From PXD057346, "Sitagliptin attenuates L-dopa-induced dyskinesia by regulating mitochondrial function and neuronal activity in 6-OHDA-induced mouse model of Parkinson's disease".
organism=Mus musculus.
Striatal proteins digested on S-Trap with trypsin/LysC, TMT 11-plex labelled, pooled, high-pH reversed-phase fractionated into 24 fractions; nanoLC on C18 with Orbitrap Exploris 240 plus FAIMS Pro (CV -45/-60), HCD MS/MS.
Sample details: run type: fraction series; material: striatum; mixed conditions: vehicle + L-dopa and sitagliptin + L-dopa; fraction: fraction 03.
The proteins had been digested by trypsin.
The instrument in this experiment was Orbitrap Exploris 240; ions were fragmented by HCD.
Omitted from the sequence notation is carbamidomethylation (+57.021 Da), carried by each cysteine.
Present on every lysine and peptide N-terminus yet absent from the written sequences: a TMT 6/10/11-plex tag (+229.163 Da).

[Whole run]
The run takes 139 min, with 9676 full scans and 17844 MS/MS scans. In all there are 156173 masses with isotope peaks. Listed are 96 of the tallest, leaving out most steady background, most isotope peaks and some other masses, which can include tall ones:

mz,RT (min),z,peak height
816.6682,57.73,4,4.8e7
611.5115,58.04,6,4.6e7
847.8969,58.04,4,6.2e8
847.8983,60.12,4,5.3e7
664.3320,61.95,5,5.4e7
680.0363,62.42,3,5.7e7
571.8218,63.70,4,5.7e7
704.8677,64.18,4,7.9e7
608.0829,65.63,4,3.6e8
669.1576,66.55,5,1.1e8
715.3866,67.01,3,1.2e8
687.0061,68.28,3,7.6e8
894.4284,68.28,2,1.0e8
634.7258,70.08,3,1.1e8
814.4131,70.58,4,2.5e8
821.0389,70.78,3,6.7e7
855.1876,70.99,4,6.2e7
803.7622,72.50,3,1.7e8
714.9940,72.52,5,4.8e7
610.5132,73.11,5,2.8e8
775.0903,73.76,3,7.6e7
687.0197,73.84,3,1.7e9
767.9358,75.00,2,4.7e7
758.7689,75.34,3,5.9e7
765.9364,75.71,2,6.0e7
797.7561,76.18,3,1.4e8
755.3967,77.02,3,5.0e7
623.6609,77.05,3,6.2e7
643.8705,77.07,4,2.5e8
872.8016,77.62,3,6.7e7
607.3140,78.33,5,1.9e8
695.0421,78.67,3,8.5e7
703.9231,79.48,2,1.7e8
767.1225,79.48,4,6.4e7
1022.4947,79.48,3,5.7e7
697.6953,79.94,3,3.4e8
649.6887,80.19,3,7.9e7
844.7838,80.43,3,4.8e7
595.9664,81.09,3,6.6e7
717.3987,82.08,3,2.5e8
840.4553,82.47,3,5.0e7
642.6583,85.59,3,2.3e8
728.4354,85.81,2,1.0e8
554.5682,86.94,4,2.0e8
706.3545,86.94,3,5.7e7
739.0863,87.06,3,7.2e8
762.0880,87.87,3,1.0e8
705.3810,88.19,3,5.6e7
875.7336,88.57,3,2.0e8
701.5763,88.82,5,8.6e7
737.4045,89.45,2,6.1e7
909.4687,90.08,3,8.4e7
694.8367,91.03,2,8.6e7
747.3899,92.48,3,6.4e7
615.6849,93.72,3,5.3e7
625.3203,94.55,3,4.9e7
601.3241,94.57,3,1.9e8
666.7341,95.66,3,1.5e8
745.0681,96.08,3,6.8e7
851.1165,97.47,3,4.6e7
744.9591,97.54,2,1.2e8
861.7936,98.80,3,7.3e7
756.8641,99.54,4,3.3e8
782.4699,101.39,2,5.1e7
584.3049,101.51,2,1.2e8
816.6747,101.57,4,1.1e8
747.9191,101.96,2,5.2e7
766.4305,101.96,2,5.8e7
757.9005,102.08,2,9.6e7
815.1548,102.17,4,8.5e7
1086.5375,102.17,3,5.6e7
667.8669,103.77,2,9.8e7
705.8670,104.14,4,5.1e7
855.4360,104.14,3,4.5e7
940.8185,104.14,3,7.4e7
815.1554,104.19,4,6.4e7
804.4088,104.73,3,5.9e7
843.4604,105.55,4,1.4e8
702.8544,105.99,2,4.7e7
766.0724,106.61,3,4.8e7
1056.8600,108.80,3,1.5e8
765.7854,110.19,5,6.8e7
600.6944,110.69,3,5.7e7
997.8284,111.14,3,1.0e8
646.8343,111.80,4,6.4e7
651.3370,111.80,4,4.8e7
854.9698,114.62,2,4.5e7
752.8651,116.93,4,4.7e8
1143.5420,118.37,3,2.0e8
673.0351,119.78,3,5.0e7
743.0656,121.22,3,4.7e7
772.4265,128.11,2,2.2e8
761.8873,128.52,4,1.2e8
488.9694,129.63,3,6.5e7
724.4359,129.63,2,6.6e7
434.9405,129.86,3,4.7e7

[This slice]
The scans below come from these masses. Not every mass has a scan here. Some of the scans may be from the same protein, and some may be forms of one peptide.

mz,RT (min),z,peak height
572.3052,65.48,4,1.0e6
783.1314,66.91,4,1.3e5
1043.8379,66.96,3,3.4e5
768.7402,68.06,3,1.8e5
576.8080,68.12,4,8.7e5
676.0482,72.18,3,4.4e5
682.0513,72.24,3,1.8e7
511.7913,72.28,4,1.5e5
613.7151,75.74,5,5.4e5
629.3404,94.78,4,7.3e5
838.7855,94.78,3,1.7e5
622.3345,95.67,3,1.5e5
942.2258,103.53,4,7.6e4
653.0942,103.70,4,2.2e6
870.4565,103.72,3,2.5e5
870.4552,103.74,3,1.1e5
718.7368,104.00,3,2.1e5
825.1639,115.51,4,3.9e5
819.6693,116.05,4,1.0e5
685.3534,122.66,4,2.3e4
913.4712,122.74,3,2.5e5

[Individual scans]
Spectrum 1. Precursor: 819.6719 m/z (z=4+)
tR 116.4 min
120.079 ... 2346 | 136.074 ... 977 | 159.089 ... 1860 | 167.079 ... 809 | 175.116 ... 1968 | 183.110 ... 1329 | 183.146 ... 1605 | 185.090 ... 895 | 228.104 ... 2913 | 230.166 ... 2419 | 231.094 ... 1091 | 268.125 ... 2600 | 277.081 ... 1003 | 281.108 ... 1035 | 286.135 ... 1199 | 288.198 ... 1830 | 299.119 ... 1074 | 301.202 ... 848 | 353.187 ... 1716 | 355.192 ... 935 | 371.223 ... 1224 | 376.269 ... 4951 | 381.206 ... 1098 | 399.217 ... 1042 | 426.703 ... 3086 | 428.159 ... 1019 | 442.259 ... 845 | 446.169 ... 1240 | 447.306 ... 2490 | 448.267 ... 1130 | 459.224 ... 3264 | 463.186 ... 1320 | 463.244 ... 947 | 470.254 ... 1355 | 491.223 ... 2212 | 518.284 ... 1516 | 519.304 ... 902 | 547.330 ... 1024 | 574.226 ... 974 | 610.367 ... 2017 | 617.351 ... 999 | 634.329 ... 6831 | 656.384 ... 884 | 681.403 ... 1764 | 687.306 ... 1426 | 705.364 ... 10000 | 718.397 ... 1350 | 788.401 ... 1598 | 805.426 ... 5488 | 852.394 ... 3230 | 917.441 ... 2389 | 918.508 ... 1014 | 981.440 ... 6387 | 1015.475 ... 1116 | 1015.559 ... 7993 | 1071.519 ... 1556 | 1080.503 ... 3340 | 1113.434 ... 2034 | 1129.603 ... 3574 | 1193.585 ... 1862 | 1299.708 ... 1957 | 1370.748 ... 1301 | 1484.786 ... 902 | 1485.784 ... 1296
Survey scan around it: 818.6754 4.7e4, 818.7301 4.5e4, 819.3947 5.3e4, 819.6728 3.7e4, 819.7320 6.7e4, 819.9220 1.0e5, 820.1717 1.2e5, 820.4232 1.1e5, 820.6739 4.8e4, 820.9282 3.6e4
Assigned peaks: 175.116 is y1 | 288.198 is y2 | 518.284 is y4 | 617.351 is y5 | 718.397 is y6 | 805.426 is y7 | 918.508 is y8 | 1015.559 is y9 | 1129.603 is y10 | 1299.708 is y12 | 1370.748 is y13 | 1484.786 is y14 | 301.202 is b1 | 448.267 is b2 | 519.304 is b3 | 634.329 is b4 | 705.364 is b5 | 852.394 is b6 | 981.440 is b7 | 1080.503 is b8 | 1193.585 is b9 | 788.401 is y7-NH3 | 917.441 is b7-CH4SO | 167.079 is int(PS-H2O) | 185.090 is int(PS) | 231.094 is int(TE) | 268.125 is int(PST-H2O) | 277.081 is int(M[Oxidation]E) | 286.135 is int(PST) | 399.217 is int(IPST) | 470.254 is int(PSTLA) | 120.079 is immonium F | 230.166 is intact tag | 1485.784 is y14 M+1
Plausible peptides:
* AFADAM[Oxidation]EVIPSTLAENAGLNPISTVTELR	near certain

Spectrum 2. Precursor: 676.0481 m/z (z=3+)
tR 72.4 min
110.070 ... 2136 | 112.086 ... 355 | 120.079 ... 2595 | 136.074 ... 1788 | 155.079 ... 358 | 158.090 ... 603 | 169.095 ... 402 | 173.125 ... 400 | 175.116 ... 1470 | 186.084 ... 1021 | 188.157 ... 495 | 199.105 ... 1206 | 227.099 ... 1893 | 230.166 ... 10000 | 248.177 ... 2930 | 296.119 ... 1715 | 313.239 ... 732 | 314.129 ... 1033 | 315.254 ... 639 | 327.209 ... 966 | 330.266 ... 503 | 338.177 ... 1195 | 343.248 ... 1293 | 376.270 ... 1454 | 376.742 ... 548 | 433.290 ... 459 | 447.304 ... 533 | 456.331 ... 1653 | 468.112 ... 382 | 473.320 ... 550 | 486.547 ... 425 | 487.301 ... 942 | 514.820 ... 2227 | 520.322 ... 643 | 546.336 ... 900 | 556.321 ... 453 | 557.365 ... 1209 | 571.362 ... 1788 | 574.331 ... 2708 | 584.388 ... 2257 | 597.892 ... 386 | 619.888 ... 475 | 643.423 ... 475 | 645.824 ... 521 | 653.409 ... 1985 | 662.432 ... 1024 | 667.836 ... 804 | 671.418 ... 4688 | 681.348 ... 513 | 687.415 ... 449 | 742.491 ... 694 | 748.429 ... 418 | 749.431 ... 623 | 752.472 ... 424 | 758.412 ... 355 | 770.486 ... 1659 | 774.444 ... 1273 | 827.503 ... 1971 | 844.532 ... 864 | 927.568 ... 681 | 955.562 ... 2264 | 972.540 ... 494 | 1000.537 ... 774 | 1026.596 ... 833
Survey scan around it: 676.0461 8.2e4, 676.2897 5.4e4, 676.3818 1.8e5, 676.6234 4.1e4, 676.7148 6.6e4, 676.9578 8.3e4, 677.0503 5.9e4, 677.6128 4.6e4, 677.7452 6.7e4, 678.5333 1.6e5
Assigned peaks: 376.270 is y1 | 487.301 is y2 | 574.331 is y3 | 687.415 is y4 | 774.444 is y5 | 1000.537 is y7 | 343.248 is b1 | 456.331 is b2 | 584.388 is b3 | 671.418 is b4 | 770.486 is b5 | 827.503 is b6 | 955.562 is b7 | 1026.596 is b8 | 556.321 is y3-H2O | 653.409 is b4-H2O | 752.472 is b5-H2O | 315.254 is a1 | 643.423 is a4 | 742.491 is a5 | 927.568 is a7 | 296.119 is int(PES-H2O) | 314.129 is int(PES) | 230.166 is intact tag
Plausible peptides:
* LLQSVGQAPESISE[Dehydrated]K	toss-up
* LLQSVGQAPESIS[Dehydrated]EK	toss-up
The fragments leave the site open.

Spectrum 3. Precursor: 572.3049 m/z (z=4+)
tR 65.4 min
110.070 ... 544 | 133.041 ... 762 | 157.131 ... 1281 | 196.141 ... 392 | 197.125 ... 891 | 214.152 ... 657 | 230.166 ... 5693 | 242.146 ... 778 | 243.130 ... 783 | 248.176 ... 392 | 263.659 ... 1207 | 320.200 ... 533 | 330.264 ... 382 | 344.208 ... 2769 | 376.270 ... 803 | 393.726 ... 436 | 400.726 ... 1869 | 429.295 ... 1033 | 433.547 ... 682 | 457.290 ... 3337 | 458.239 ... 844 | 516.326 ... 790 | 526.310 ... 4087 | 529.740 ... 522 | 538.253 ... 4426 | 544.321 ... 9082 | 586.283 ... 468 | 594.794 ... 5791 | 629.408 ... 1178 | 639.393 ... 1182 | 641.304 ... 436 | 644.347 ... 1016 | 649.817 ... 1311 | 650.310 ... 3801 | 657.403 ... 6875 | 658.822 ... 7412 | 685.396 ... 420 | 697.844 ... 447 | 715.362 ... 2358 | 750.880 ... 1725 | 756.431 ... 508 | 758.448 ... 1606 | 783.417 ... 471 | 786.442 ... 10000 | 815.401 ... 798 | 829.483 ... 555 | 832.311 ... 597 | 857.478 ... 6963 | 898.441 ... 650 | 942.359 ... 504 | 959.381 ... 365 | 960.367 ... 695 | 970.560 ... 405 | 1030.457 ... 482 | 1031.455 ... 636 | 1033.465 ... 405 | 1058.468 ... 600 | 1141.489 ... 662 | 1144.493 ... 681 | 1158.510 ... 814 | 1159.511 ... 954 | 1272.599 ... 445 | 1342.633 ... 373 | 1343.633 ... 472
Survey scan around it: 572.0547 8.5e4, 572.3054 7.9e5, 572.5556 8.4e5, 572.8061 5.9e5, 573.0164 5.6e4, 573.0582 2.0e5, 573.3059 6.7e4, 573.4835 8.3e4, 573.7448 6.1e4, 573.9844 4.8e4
Assigned peaks: 376.270 is y1 | 644.347 is y4 | 400.726 is y5^2 | 458.239 is y6^2 | 538.253 is y7^2 | 594.794 is y8^2 | 658.822 is y9^2 | 715.362 is y10^2 | 750.880 is y11^2 | 815.401 is y12^2 | 344.208 is b1 | 457.290 is b2 | 544.321 is b3 | 657.403 is b4 | 786.442 is b5 | 857.478 is b6 | 970.560 is b7 | 783.417 is y5-NH3 | 898.441 is y6-NH3 | 1058.468 is y7-NH3 | 529.740 is y7-NH3^2 | 586.283 is y8-NH3^2 | 649.817 is y9-H2O^2 | 650.310 is y9-NH3^2 | 526.310 is b3-H2O | 639.393 is b4-H2O | 429.295 is a2 | 516.326 is a3 | 629.408 is a4 | 758.448 is a5 | 829.483 is a6 | 214.152 is int(IQ-CO) | 242.146 is int(IQ) | 243.130 is int(LE) | 133.041 is immonium C(cam) | 230.166 is intact tag
Plausible peptides:
* NLSLEAIQLCDRD[Dehydrated]GNK	very likely

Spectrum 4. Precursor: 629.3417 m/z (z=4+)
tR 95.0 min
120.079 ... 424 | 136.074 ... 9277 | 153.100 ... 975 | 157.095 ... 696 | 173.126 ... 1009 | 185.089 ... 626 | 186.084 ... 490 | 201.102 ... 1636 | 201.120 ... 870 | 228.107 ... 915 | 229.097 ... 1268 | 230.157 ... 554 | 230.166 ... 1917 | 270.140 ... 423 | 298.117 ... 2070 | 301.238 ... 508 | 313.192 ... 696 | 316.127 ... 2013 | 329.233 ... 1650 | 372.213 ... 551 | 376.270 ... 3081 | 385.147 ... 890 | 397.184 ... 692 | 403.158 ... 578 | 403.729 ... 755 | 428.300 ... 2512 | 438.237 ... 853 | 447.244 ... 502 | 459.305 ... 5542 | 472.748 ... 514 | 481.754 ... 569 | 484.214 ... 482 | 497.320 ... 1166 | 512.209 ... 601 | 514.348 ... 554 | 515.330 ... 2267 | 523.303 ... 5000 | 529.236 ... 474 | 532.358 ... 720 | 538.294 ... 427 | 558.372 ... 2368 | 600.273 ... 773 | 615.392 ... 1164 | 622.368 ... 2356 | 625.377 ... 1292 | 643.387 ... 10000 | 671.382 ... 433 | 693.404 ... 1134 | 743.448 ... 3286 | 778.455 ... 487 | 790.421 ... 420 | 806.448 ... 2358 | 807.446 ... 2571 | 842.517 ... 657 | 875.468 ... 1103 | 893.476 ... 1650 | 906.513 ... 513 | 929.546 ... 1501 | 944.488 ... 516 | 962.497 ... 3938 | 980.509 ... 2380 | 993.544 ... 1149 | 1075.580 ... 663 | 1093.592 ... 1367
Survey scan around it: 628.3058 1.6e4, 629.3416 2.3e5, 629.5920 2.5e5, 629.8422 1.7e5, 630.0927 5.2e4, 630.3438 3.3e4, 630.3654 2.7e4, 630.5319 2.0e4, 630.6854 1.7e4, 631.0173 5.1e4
Assigned peaks: 376.270 is y1 | 523.303 is y2 | 622.368 is y3 | 693.404 is y4 | 807.446 is y5 | 906.513 is y6 | 993.544 is y7 | 329.233 is b1 | 428.300 is b2 | 515.330 is b3 | 643.387 is b4 | 806.448 is b5 | 893.476 is b6 | 980.509 is b7 | 1093.592 is b8 | 459.305 is y2-CH4SO | 558.372 is y3-CH4SO | 743.448 is y5-CH4SO | 790.421 is y5-NH3 | 842.517 is y6-CH4SO | 929.546 is y7-CH4SO | 497.320 is b3-H2O | 625.377 is b4-H2O | 875.468 is b6-H2O | 962.497 is b7-H2O | 1075.580 is b8-H2O | 301.238 is a1 | 615.392 is a4 | 778.455 is a5 | 157.095 is int(SP-CO) | 173.126 is int(SL-CO) | 185.089 is int(SP) | 186.084 is int(NA) | 201.102 is int(PM-CO) | 201.120 is int(SL) | 229.097 is int(PM) | 298.117 is int(SPM-H2O) | 316.127 is int(SPM) | 403.158 is int(SPMS) | 529.236 is int(PMSVN) | 600.273 is int(PMSVNA) | 136.074 is immonium Y | 230.166 is intact tag
Plausible peptides:
* VVSQYSSLLSPMSVNAVM[Oxidation]K	near certain

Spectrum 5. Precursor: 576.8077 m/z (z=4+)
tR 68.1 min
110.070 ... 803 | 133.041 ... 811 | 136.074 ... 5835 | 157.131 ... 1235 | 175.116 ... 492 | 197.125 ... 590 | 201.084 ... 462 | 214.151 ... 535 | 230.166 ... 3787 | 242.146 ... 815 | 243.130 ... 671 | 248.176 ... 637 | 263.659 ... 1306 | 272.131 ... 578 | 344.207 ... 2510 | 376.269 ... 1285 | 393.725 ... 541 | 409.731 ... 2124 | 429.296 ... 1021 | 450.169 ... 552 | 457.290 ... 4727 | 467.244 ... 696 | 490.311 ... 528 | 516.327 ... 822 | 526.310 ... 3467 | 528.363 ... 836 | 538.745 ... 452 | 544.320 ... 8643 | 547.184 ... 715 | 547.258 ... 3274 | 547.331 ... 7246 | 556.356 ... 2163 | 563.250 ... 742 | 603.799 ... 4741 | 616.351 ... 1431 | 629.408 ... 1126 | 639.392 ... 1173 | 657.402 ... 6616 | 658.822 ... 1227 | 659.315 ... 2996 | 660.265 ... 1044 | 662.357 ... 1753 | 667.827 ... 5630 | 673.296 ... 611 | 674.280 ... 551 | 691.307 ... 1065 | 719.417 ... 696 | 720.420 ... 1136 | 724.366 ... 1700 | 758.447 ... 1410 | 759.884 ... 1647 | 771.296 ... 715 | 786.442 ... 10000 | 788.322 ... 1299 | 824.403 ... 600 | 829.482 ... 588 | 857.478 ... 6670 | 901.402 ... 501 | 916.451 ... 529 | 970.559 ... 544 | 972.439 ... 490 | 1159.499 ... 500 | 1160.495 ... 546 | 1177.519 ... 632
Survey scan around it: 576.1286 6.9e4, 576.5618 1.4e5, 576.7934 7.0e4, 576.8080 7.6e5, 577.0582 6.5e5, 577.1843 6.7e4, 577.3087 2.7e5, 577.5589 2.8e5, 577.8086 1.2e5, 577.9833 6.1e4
Against scan 3, this peptide measures about 18.01 Da heavier. The peaks in common include that scan's b1, b2, b3, b4, b5, b6, b7 and y1. Shifted by that mass, divided by the ion's charge: scan 3's y4 to 662.357, y5^2 to 409.731, y6^2 to 467.244, y7^2 to 547.258, y8^2 to 603.799.
Assigned peaks: 376.269 is y1 | 490.311 is y2 | 547.331 is y3 | 662.357 is y4 | 409.731 is y5^2 | 467.244 is y6^2 | 547.258 is y7^2 | 603.799 is y8^2 | 667.827 is y9^2 | 724.366 is y10^2 | 759.884 is y11^2 | 824.403 is y12^2 | 344.207 is b1 | 457.290 is b2 | 544.320 is b3 | 657.402 is b4 | 786.442 is b5 | 857.478 is b6 | 970.559 is b7 | 916.451 is y6-NH3 | 538.745 is y7-NH3^2 | 658.822 is y9-H2O^2 | 659.315 is y9-NH3^2 | 526.310 is b3-H2O | 639.392 is b4-H2O | 429.296 is a2 | 516.327 is a3 | 629.408 is a4 | 758.447 is a5 | 829.482 is a6 | 201.084 is int(EA) | 214.151 is int(IQ-CO) | 242.146 is int(IQ) | 243.130 is int(LE) | 272.131 is int(DR) | 547.184 is int(CDRD) | 133.041 is immonium C(cam) | 230.166 is intact tag
Plausible peptides:
* NLSLEAIQLCDRDGNK	near certain

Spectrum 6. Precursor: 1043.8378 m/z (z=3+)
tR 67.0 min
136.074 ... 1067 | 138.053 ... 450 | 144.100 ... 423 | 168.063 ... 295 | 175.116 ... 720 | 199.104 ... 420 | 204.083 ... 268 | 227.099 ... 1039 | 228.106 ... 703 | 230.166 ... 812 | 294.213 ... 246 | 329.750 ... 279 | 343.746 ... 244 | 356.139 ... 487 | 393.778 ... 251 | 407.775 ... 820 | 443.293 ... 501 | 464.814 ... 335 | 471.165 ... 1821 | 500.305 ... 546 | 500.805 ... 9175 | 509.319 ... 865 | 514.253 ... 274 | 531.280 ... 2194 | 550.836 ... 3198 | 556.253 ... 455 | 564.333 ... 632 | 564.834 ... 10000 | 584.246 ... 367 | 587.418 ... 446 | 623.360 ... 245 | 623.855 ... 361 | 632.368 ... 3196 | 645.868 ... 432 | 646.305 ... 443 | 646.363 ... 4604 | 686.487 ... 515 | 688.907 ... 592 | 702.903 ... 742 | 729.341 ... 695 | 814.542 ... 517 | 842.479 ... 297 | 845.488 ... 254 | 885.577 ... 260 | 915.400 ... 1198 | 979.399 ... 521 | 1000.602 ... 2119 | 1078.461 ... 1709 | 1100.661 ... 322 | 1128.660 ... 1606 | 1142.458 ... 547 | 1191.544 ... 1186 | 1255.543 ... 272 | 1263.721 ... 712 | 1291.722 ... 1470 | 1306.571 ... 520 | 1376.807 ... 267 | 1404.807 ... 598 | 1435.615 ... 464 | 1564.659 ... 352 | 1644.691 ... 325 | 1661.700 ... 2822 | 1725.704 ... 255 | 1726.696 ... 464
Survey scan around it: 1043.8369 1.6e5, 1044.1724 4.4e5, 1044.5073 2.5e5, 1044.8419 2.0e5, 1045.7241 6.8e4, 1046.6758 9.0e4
Assigned peaks: 175.116 is y1 | 531.280 is y4 | 646.305 is y5 | 979.399 is y8 | 1142.458 is y9 | 1255.543 is y10 | 1725.704 is y14 | 587.418 is b1 | 294.213 is b1^2 | 686.487 is b2 | 343.746 is b2^2 | 814.542 is b3 | 407.775 is b3^2 | 885.577 is b4 | 443.293 is b4^2 | 1000.602 is b5 | 500.805 is b5^2 | 1128.660 is b6 | 564.834 is b6^2 | 1291.722 is b7 | 646.363 is b7^2 | 1404.807 is b8 | 702.903 is b8^2 | 514.253 is y4-NH3 | 729.341 is y6-CH4SO | 915.400 is y8-CH4SO | 1078.461 is y9-CH4SO | 1191.544 is y10-CH4SO | 1306.571 is y11-CH4SO | 1435.615 is y12-CH4SO | 1564.659 is y13-CH4SO | 1661.700 is y14-CH4SO | 1100.661 is a6 | 1263.721 is a7 | 1376.807 is a8 | 199.104 is int(PE-CO) | 227.099 is int(PE) | 356.139 is int(PEE) | 471.165 is int(PEED) | 584.246 is int(PEEDI) | 136.074 is immonium Y | 230.166 is intact tag | 1726.696 is y14 M+1
Plausible peptides:
* KVQADQYIPEEDIYGEM[Oxidation]DNIER	near certain

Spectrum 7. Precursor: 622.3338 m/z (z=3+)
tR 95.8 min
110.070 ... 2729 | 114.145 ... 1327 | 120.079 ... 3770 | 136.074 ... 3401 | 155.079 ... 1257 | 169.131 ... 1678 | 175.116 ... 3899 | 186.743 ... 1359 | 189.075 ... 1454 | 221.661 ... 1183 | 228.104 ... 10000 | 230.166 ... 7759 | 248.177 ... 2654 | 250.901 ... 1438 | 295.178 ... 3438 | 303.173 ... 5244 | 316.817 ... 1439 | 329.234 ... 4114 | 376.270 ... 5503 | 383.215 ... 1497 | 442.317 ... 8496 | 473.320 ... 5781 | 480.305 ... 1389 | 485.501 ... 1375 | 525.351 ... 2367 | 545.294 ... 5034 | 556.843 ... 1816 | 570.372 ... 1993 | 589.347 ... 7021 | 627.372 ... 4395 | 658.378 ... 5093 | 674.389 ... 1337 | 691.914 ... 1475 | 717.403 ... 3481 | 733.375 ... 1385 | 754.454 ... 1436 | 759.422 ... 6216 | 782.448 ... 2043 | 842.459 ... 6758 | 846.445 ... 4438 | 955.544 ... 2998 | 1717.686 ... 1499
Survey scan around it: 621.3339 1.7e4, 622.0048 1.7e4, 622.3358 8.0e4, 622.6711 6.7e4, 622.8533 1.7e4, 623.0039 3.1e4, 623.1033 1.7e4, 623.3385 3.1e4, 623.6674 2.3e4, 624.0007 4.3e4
Assigned peaks: 175.116 is y1 | 303.173 is y2 | 545.294 is y4 | 658.378 is y5 | 759.422 is y6 | 329.234 is b1 | 442.317 is b2 | 589.347 is b3 | 717.403 is b4 | 846.445 is b5 | 842.459 is y7-CH4SO | 955.544 is y8-CH4SO | 525.351 is b3-CH4SO | 782.448 is b5-CH4SO | 230.166 is intact tag
Plausible peptides:
* VLM[Oxidation]QELM[Oxidation]TLIEQR	near certain

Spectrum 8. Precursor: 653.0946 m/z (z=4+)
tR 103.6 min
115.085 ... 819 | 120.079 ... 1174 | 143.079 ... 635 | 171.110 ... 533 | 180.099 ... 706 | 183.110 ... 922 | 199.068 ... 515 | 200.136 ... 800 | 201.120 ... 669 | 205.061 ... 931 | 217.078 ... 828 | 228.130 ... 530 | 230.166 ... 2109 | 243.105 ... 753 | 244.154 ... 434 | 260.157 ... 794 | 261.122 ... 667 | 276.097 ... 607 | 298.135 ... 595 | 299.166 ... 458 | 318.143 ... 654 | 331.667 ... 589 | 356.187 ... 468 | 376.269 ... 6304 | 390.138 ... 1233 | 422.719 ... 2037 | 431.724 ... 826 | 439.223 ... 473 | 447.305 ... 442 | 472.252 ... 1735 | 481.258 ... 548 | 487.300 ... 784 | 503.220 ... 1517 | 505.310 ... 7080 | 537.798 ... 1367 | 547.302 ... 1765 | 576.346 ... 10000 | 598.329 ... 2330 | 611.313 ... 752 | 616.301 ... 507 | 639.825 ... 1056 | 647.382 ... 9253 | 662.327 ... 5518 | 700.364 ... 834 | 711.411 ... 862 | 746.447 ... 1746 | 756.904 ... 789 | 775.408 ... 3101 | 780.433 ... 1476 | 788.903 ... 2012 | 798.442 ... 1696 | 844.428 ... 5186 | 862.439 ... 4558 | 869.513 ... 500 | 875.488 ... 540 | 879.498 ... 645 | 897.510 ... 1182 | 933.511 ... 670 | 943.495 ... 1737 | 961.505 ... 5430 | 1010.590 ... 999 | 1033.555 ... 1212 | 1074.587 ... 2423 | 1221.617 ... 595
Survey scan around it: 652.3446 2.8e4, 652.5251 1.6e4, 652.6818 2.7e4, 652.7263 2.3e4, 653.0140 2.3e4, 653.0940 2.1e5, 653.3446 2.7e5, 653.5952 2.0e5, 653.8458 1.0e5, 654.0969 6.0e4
Assigned peaks: 376.269 is y1 | 505.310 is y2 | 576.346 is y3 | 647.382 is y4 | 746.447 is y5 | 875.488 is y6 | 1033.555 is y8 | 547.302 is b3 | 662.327 is b4 | 775.408 is b5 | 862.439 is b6 | 961.505 is b7 | 1074.587 is b8 | 1221.617 is b9 | 487.300 is y2-H2O | 244.154 is y2-H2O^2 | 598.329 is b4-CH4SO | 711.411 is b5-CH4SO | 798.442 is b6-CH4SO | 844.428 is b6-H2O | 897.510 is b7-CH4SO | 943.495 is b7-H2O | 1010.590 is b8-CH4SO | 933.511 is a7 | 115.085 is int(AA-CO) | 143.079 is int(AA) | 171.110 is int(GI) | 183.110 is int(IS-H2O) | 199.068 is int(SE-H2O) | 200.136 is int(NI-CO) | 201.120 is int(IS) | 205.061 is int(M[Oxidation]G) | 217.078 is int(SE) | 228.130 is int(NI) | 243.105 is int(GAN) | 261.122 is int(LM[Oxidation]) | 276.097 is int(M[Oxidation]GA) | 299.166 is int(ANI) | 318.143 is int(LM[Oxidation]G) | 356.187 is int(GANI) | 390.138 is int(M[Oxidation]GAN) | 230.166 is intact tag
Plausible peptides:
* M[Oxidation]GIDISVLM[Oxidation]GANIASEVAAEK	near certain

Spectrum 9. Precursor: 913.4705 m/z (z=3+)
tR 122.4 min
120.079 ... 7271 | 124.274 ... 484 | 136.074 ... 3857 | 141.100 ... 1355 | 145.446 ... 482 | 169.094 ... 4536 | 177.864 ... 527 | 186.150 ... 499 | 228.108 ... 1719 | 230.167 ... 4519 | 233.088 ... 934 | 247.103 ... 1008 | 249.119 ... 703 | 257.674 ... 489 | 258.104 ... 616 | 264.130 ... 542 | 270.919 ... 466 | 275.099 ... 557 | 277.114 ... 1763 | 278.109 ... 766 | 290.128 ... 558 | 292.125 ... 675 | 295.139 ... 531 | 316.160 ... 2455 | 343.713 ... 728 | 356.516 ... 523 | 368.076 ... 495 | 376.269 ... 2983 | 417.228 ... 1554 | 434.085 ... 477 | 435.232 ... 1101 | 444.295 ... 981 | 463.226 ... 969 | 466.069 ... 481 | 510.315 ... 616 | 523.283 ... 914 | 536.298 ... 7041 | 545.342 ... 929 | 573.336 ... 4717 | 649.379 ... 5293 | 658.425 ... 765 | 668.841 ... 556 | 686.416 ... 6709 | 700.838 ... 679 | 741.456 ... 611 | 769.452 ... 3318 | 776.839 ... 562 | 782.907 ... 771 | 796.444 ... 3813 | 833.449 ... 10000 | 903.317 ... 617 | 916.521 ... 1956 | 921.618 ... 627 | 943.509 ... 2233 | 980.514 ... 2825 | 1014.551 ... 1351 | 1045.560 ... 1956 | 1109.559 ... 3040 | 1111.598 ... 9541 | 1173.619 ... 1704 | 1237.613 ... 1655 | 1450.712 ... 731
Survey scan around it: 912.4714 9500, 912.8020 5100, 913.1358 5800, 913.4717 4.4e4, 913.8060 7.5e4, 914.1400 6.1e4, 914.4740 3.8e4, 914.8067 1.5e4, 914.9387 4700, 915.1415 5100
Assigned peaks: 376.269 is y1 | 536.298 is y2 | 649.379 is y3 | 796.444 is y4 | 943.509 is y5 | 1014.551 is y6 | 1111.598 is y7 | 444.295 is b2 | 573.336 is b3 | 686.416 is b4 | 833.449 is b5 | 980.514 is b6 | 1109.559 is b7 | 1237.613 is b8 | 769.452 is b5-CH4SO | 916.521 is b6-CH4SO | 1045.560 is b7-CH4SO | 1173.619 is b8-CH4SO | 1450.712 is b10-CH4SO | 545.342 is a3 | 658.425 is a4 | 141.100 is int(PA-CO) | 169.094 is int(PA) | 249.119 is int(FE-CO) | 258.104 is int(EQ) | 264.130 is int(QY-CO) | 277.114 is int(FE) | 278.109 is int(YN) | 292.125 is int(QY) | 295.139 is int(FF) | 316.160 is int(PAF) | 463.226 is int(PAFF) | 120.079 is immonium F | 136.074 is immonium Y | 230.167 is intact tag
Plausible peptides:
* LTELM[Oxidation]FEQYNIPAFFLCK	near certain

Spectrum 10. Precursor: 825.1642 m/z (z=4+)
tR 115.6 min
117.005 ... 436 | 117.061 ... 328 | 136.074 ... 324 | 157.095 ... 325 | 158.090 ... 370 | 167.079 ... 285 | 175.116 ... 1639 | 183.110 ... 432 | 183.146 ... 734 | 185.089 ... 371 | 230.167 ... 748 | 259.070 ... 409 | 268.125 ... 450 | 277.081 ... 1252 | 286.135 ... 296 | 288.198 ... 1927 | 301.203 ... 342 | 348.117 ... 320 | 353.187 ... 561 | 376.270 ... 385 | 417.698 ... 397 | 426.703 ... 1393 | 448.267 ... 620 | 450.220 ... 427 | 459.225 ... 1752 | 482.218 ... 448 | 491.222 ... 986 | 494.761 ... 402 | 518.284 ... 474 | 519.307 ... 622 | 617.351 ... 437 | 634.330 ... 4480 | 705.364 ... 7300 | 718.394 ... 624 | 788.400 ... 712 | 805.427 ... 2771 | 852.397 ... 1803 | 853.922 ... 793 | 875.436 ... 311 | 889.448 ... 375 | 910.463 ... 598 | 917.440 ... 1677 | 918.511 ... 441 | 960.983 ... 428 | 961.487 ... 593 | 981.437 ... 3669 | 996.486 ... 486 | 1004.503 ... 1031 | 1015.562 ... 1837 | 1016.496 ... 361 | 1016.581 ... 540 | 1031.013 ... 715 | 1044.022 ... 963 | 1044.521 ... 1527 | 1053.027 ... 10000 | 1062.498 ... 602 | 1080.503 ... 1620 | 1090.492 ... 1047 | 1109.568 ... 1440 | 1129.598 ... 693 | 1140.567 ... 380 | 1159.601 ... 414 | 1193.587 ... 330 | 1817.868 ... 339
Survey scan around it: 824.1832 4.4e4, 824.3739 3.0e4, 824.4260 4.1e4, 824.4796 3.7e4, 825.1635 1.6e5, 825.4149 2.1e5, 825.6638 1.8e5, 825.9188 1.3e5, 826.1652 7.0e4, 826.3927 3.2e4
Compared with scan 1, the neutral mass is about 21.97 Da heavier. The peaks in common include that scan's y2, y4, y5, y6, y7, y8, y9 and y10.
Assigned peaks: 175.116 is y1 | 288.198 is y2 | 518.284 is y4 | 617.351 is y5 | 718.394 is y6 | 805.427 is y7 | 918.511 is y8 | 1015.562 is y9 | 1129.598 is y10 | 853.922 is y16^2 | 910.463 is y17^2 | 960.983 is y18^2 | 1004.503 is y19^2 | 1053.027 is y20^2 | 1109.568 is y21^2 | 301.203 is b1 | 448.267 is b2 | 519.307 is b3 | 634.330 is b4 | 705.364 is b5 | 852.397 is b6 | 981.437 is b7 | 1080.503 is b8 | 1193.587 is b9 | 158.090 is y1-NH3 | 788.400 is y7-NH3 | 1044.022 is y20-H2O^2 | 1044.521 is y20-NH3^2 | 917.440 is b7-CH4SO | 1062.498 is b8-H2O | 157.095 is int(PS-CO) | 167.079 is int(PS-H2O) | 185.089 is int(PS) | 259.070 is int(M[Oxidation]E-H2O) | 268.125 is int(PST-H2O) | 277.081 is int(M[Oxidation]E) | 286.135 is int(PST) | 348.117 is int(AM[Oxidation]E) | 230.167 is intact tag | 961.487 is y18^2 M+1
Plausible peptides:
* AFADAM[Oxidation]EVIPSTLAENAGLNPISTVTELR and a sodium ion in place of a proton (+21.982 Da), position not fixed by the fragments	very likely

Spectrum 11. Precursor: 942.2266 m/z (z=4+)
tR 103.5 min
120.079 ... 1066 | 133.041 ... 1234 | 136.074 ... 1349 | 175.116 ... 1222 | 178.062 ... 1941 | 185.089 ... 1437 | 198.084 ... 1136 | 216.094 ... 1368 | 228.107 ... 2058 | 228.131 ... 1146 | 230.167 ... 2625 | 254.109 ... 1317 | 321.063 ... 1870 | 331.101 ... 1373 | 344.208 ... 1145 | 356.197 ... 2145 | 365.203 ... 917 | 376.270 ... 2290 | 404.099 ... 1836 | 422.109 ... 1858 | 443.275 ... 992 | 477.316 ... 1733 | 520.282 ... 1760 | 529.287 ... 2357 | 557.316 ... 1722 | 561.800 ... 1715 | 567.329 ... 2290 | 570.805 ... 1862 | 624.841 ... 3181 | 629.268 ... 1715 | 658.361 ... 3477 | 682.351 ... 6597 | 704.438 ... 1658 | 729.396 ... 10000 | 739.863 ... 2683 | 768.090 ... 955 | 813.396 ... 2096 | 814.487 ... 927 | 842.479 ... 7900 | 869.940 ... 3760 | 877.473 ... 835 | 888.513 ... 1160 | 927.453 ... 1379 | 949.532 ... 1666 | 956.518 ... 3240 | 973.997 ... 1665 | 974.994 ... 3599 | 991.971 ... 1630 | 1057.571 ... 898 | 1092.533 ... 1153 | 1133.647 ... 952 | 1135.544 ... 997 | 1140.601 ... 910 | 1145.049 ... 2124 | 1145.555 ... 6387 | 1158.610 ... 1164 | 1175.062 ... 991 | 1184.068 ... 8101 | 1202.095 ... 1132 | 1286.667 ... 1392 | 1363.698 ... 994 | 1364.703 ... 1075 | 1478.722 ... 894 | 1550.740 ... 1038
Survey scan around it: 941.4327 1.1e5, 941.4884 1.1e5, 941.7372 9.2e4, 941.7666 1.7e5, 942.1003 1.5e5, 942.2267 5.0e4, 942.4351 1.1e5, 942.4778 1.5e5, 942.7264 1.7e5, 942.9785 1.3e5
Assigned peaks: 376.270 is y1 | 477.316 is y2 | 704.438 is y4 | 1133.647 is y7 | 567.329 is y7^2 | 624.841 is y8^2 | 1363.698 is y9 | 682.351 is y9^2 | 1478.722 is y10 | 739.863 is y10^2 | 813.396 is y11^2 | 869.940 is y12^2 | 927.453 is y13^2 | 991.971 is y14^2 | 1135.544 is y17^2 | 1184.068 is y18^2 | 344.208 is b1 | 443.275 is b2 | 557.316 is b3 | 658.361 is b4 | 729.396 is b5 | 842.479 is b6 | 956.518 is b7 | 1057.571 is b8 | 1158.610 is b9 | 1286.667 is b10 | 1175.062 is y18-H2O^2 | 1140.601 is b9-H2O | 814.487 is a6 | 185.089 is int(PS) | 198.084 is int(NT-H2O) | 216.094 is int(NT) | 228.131 is int(LN) | 629.268 is int(PSSIED) | 120.079 is immonium F | 133.041 is immonium C(cam) | 230.167 is intact tag | 1364.703 is y9 M+1
Plausible peptides:
* NVNTALNTTQIPSSIEDIFN[Deamidated]DDRCINITK	near certain

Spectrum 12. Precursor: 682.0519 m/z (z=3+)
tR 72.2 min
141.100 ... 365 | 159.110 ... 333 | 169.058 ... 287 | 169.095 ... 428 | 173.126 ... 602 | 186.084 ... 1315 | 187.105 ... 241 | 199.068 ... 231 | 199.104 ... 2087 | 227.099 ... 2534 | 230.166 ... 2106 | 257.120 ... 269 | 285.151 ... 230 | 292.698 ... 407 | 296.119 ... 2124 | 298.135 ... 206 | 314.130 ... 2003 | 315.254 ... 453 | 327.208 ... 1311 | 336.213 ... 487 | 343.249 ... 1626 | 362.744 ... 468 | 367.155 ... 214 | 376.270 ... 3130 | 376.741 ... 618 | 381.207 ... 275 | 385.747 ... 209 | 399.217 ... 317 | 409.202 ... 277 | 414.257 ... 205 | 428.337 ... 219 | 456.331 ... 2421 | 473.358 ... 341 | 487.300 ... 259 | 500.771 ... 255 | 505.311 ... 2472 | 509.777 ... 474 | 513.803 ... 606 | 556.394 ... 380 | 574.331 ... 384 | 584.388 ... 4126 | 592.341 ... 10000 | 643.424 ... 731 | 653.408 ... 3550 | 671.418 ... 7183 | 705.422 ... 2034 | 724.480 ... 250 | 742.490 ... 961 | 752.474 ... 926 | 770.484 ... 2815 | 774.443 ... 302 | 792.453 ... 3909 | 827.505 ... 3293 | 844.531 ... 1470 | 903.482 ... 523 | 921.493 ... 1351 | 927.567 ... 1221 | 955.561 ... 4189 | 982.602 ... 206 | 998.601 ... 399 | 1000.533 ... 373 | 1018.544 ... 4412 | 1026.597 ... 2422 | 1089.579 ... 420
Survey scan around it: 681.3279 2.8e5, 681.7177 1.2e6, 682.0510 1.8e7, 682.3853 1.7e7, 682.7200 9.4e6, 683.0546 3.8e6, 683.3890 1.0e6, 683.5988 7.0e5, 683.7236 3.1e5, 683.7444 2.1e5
Assigned peaks: 376.270 is y1 | 505.311 is y2 | 592.341 is y3 | 705.422 is y4 | 792.453 is y5 | 921.493 is y6 | 1018.544 is y7 | 509.777 is y7^2 | 1089.579 is y8 | 343.249 is b1 | 456.331 is b2 | 584.388 is b3 | 671.418 is b4 | 770.484 is b5 | 827.505 is b6 | 955.561 is b7 | 1026.597 is b8 | 487.300 is y2-H2O | 574.331 is y3-H2O | 774.443 is y5-H2O | 903.482 is y6-H2O | 1000.533 is y7-H2O | 500.771 is y7-H2O^2 | 653.408 is b4-H2O | 752.474 is b5-H2O | 315.254 is a1 | 428.337 is a2 | 556.394 is a3 | 643.424 is a4 | 742.490 is a5 | 927.567 is a7 | 998.601 is a8 | 141.100 is int(AP-CO) | 159.110 is int(SV-CO) | 169.095 is int(AP) | 186.084 is int(GQ) | 187.105 is int(SV) | 199.104 is int(PE-CO) | 227.099 is int(PE) | 257.120 is int(GQA) | 285.151 is int(VGQ) | 296.119 is int(PES-H2O) | 298.135 is int(APE) | 314.130 is int(PES) | 230.166 is intact tag
Plausible peptides:
* LLQSVGQAPESISEK	near certain

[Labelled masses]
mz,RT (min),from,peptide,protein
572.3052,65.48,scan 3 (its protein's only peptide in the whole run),NLSLEAIQLCDRD[Dehydrated]GNK,Phyhipl (rests on one peptide)
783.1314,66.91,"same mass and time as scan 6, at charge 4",KVQADQYIPEEDIYGEM[Oxidation]DNIER,Micall1
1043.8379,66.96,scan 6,KVQADQYIPEEDIYGEM[Oxidation]DNIER,Micall1
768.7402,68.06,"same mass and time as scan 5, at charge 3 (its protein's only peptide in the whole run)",NLSLEAIQLCDRDGNK,Phyhipl (rests on one peptide)
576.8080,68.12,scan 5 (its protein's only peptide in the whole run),NLSLEAIQLCDRDGNK,Phyhipl (rests on one peptide)
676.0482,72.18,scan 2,LLQSVGQAPESISE[Dehydrated]K (site uncertain),Nae1
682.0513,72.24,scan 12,LLQSVGQAPESISEK,Nae1
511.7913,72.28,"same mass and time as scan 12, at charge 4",LLQSVGQAPESISEK,Nae1
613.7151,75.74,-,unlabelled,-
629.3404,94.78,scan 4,VVSQYSSLLSPMSVNAVM[Oxidation]K,Cct4
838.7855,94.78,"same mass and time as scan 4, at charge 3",VVSQYSSLLSPMSVNAVM[Oxidation]K,Cct4
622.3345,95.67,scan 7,VLM[Oxidation]QELM[Oxidation]TLIEQR,Micall1
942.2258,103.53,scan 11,NVNTALNTTQIPSSIEDIFN[Deamidated]DDRCINITK,Nae1
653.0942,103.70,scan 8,M[Oxidation]GIDISVLM[Oxidation]GANIASEVAAEK,Gpd1l
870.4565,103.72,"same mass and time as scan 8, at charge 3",M[Oxidation]GIDISVLM[Oxidation]GANIASEVAAEK,Gpd1l
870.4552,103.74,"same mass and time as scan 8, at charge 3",M[Oxidation]GIDISVLM[Oxidation]GANIASEVAAEK,Gpd1l
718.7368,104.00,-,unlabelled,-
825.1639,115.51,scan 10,AFADAM[Oxidation]EVIPSTLAENAGLNPISTVTELR with a sodium ion in place of a proton (+21.982 Da) (unlocalised),Cct4
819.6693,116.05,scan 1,AFADAM[Oxidation]EVIPSTLAENAGLNPISTVTELR,Cct4
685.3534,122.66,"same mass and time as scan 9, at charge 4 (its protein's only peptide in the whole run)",LTELM[Oxidation]FEQYNIPAFFLCK,Actl6b (rests on one peptide)
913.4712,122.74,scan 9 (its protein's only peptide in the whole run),LTELM[Oxidation]FEQYNIPAFFLCK,Actl6b (rests on one peptide)

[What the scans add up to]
- Scans 1, 4 and 10: 2 peptides of T-complex protein 1 subunit delta (Cct4, P80315). These scans cover residues 175-193 and 453-481 of its 539 residues.
- Scans 2, 11 and 12: 2 peptides of NEDD8-activating enzyme E1 regulatory subunit (Nae1, Q8VBW6). These scans cover residues 271-299 and 364-378 of its 534 residues.
- Scans 6 and 7: 2 peptides of MICAL-like protein 1 (Micall1, Q8BGT6). These scans cover residues 679-700 and 790-802 of its 870 residues.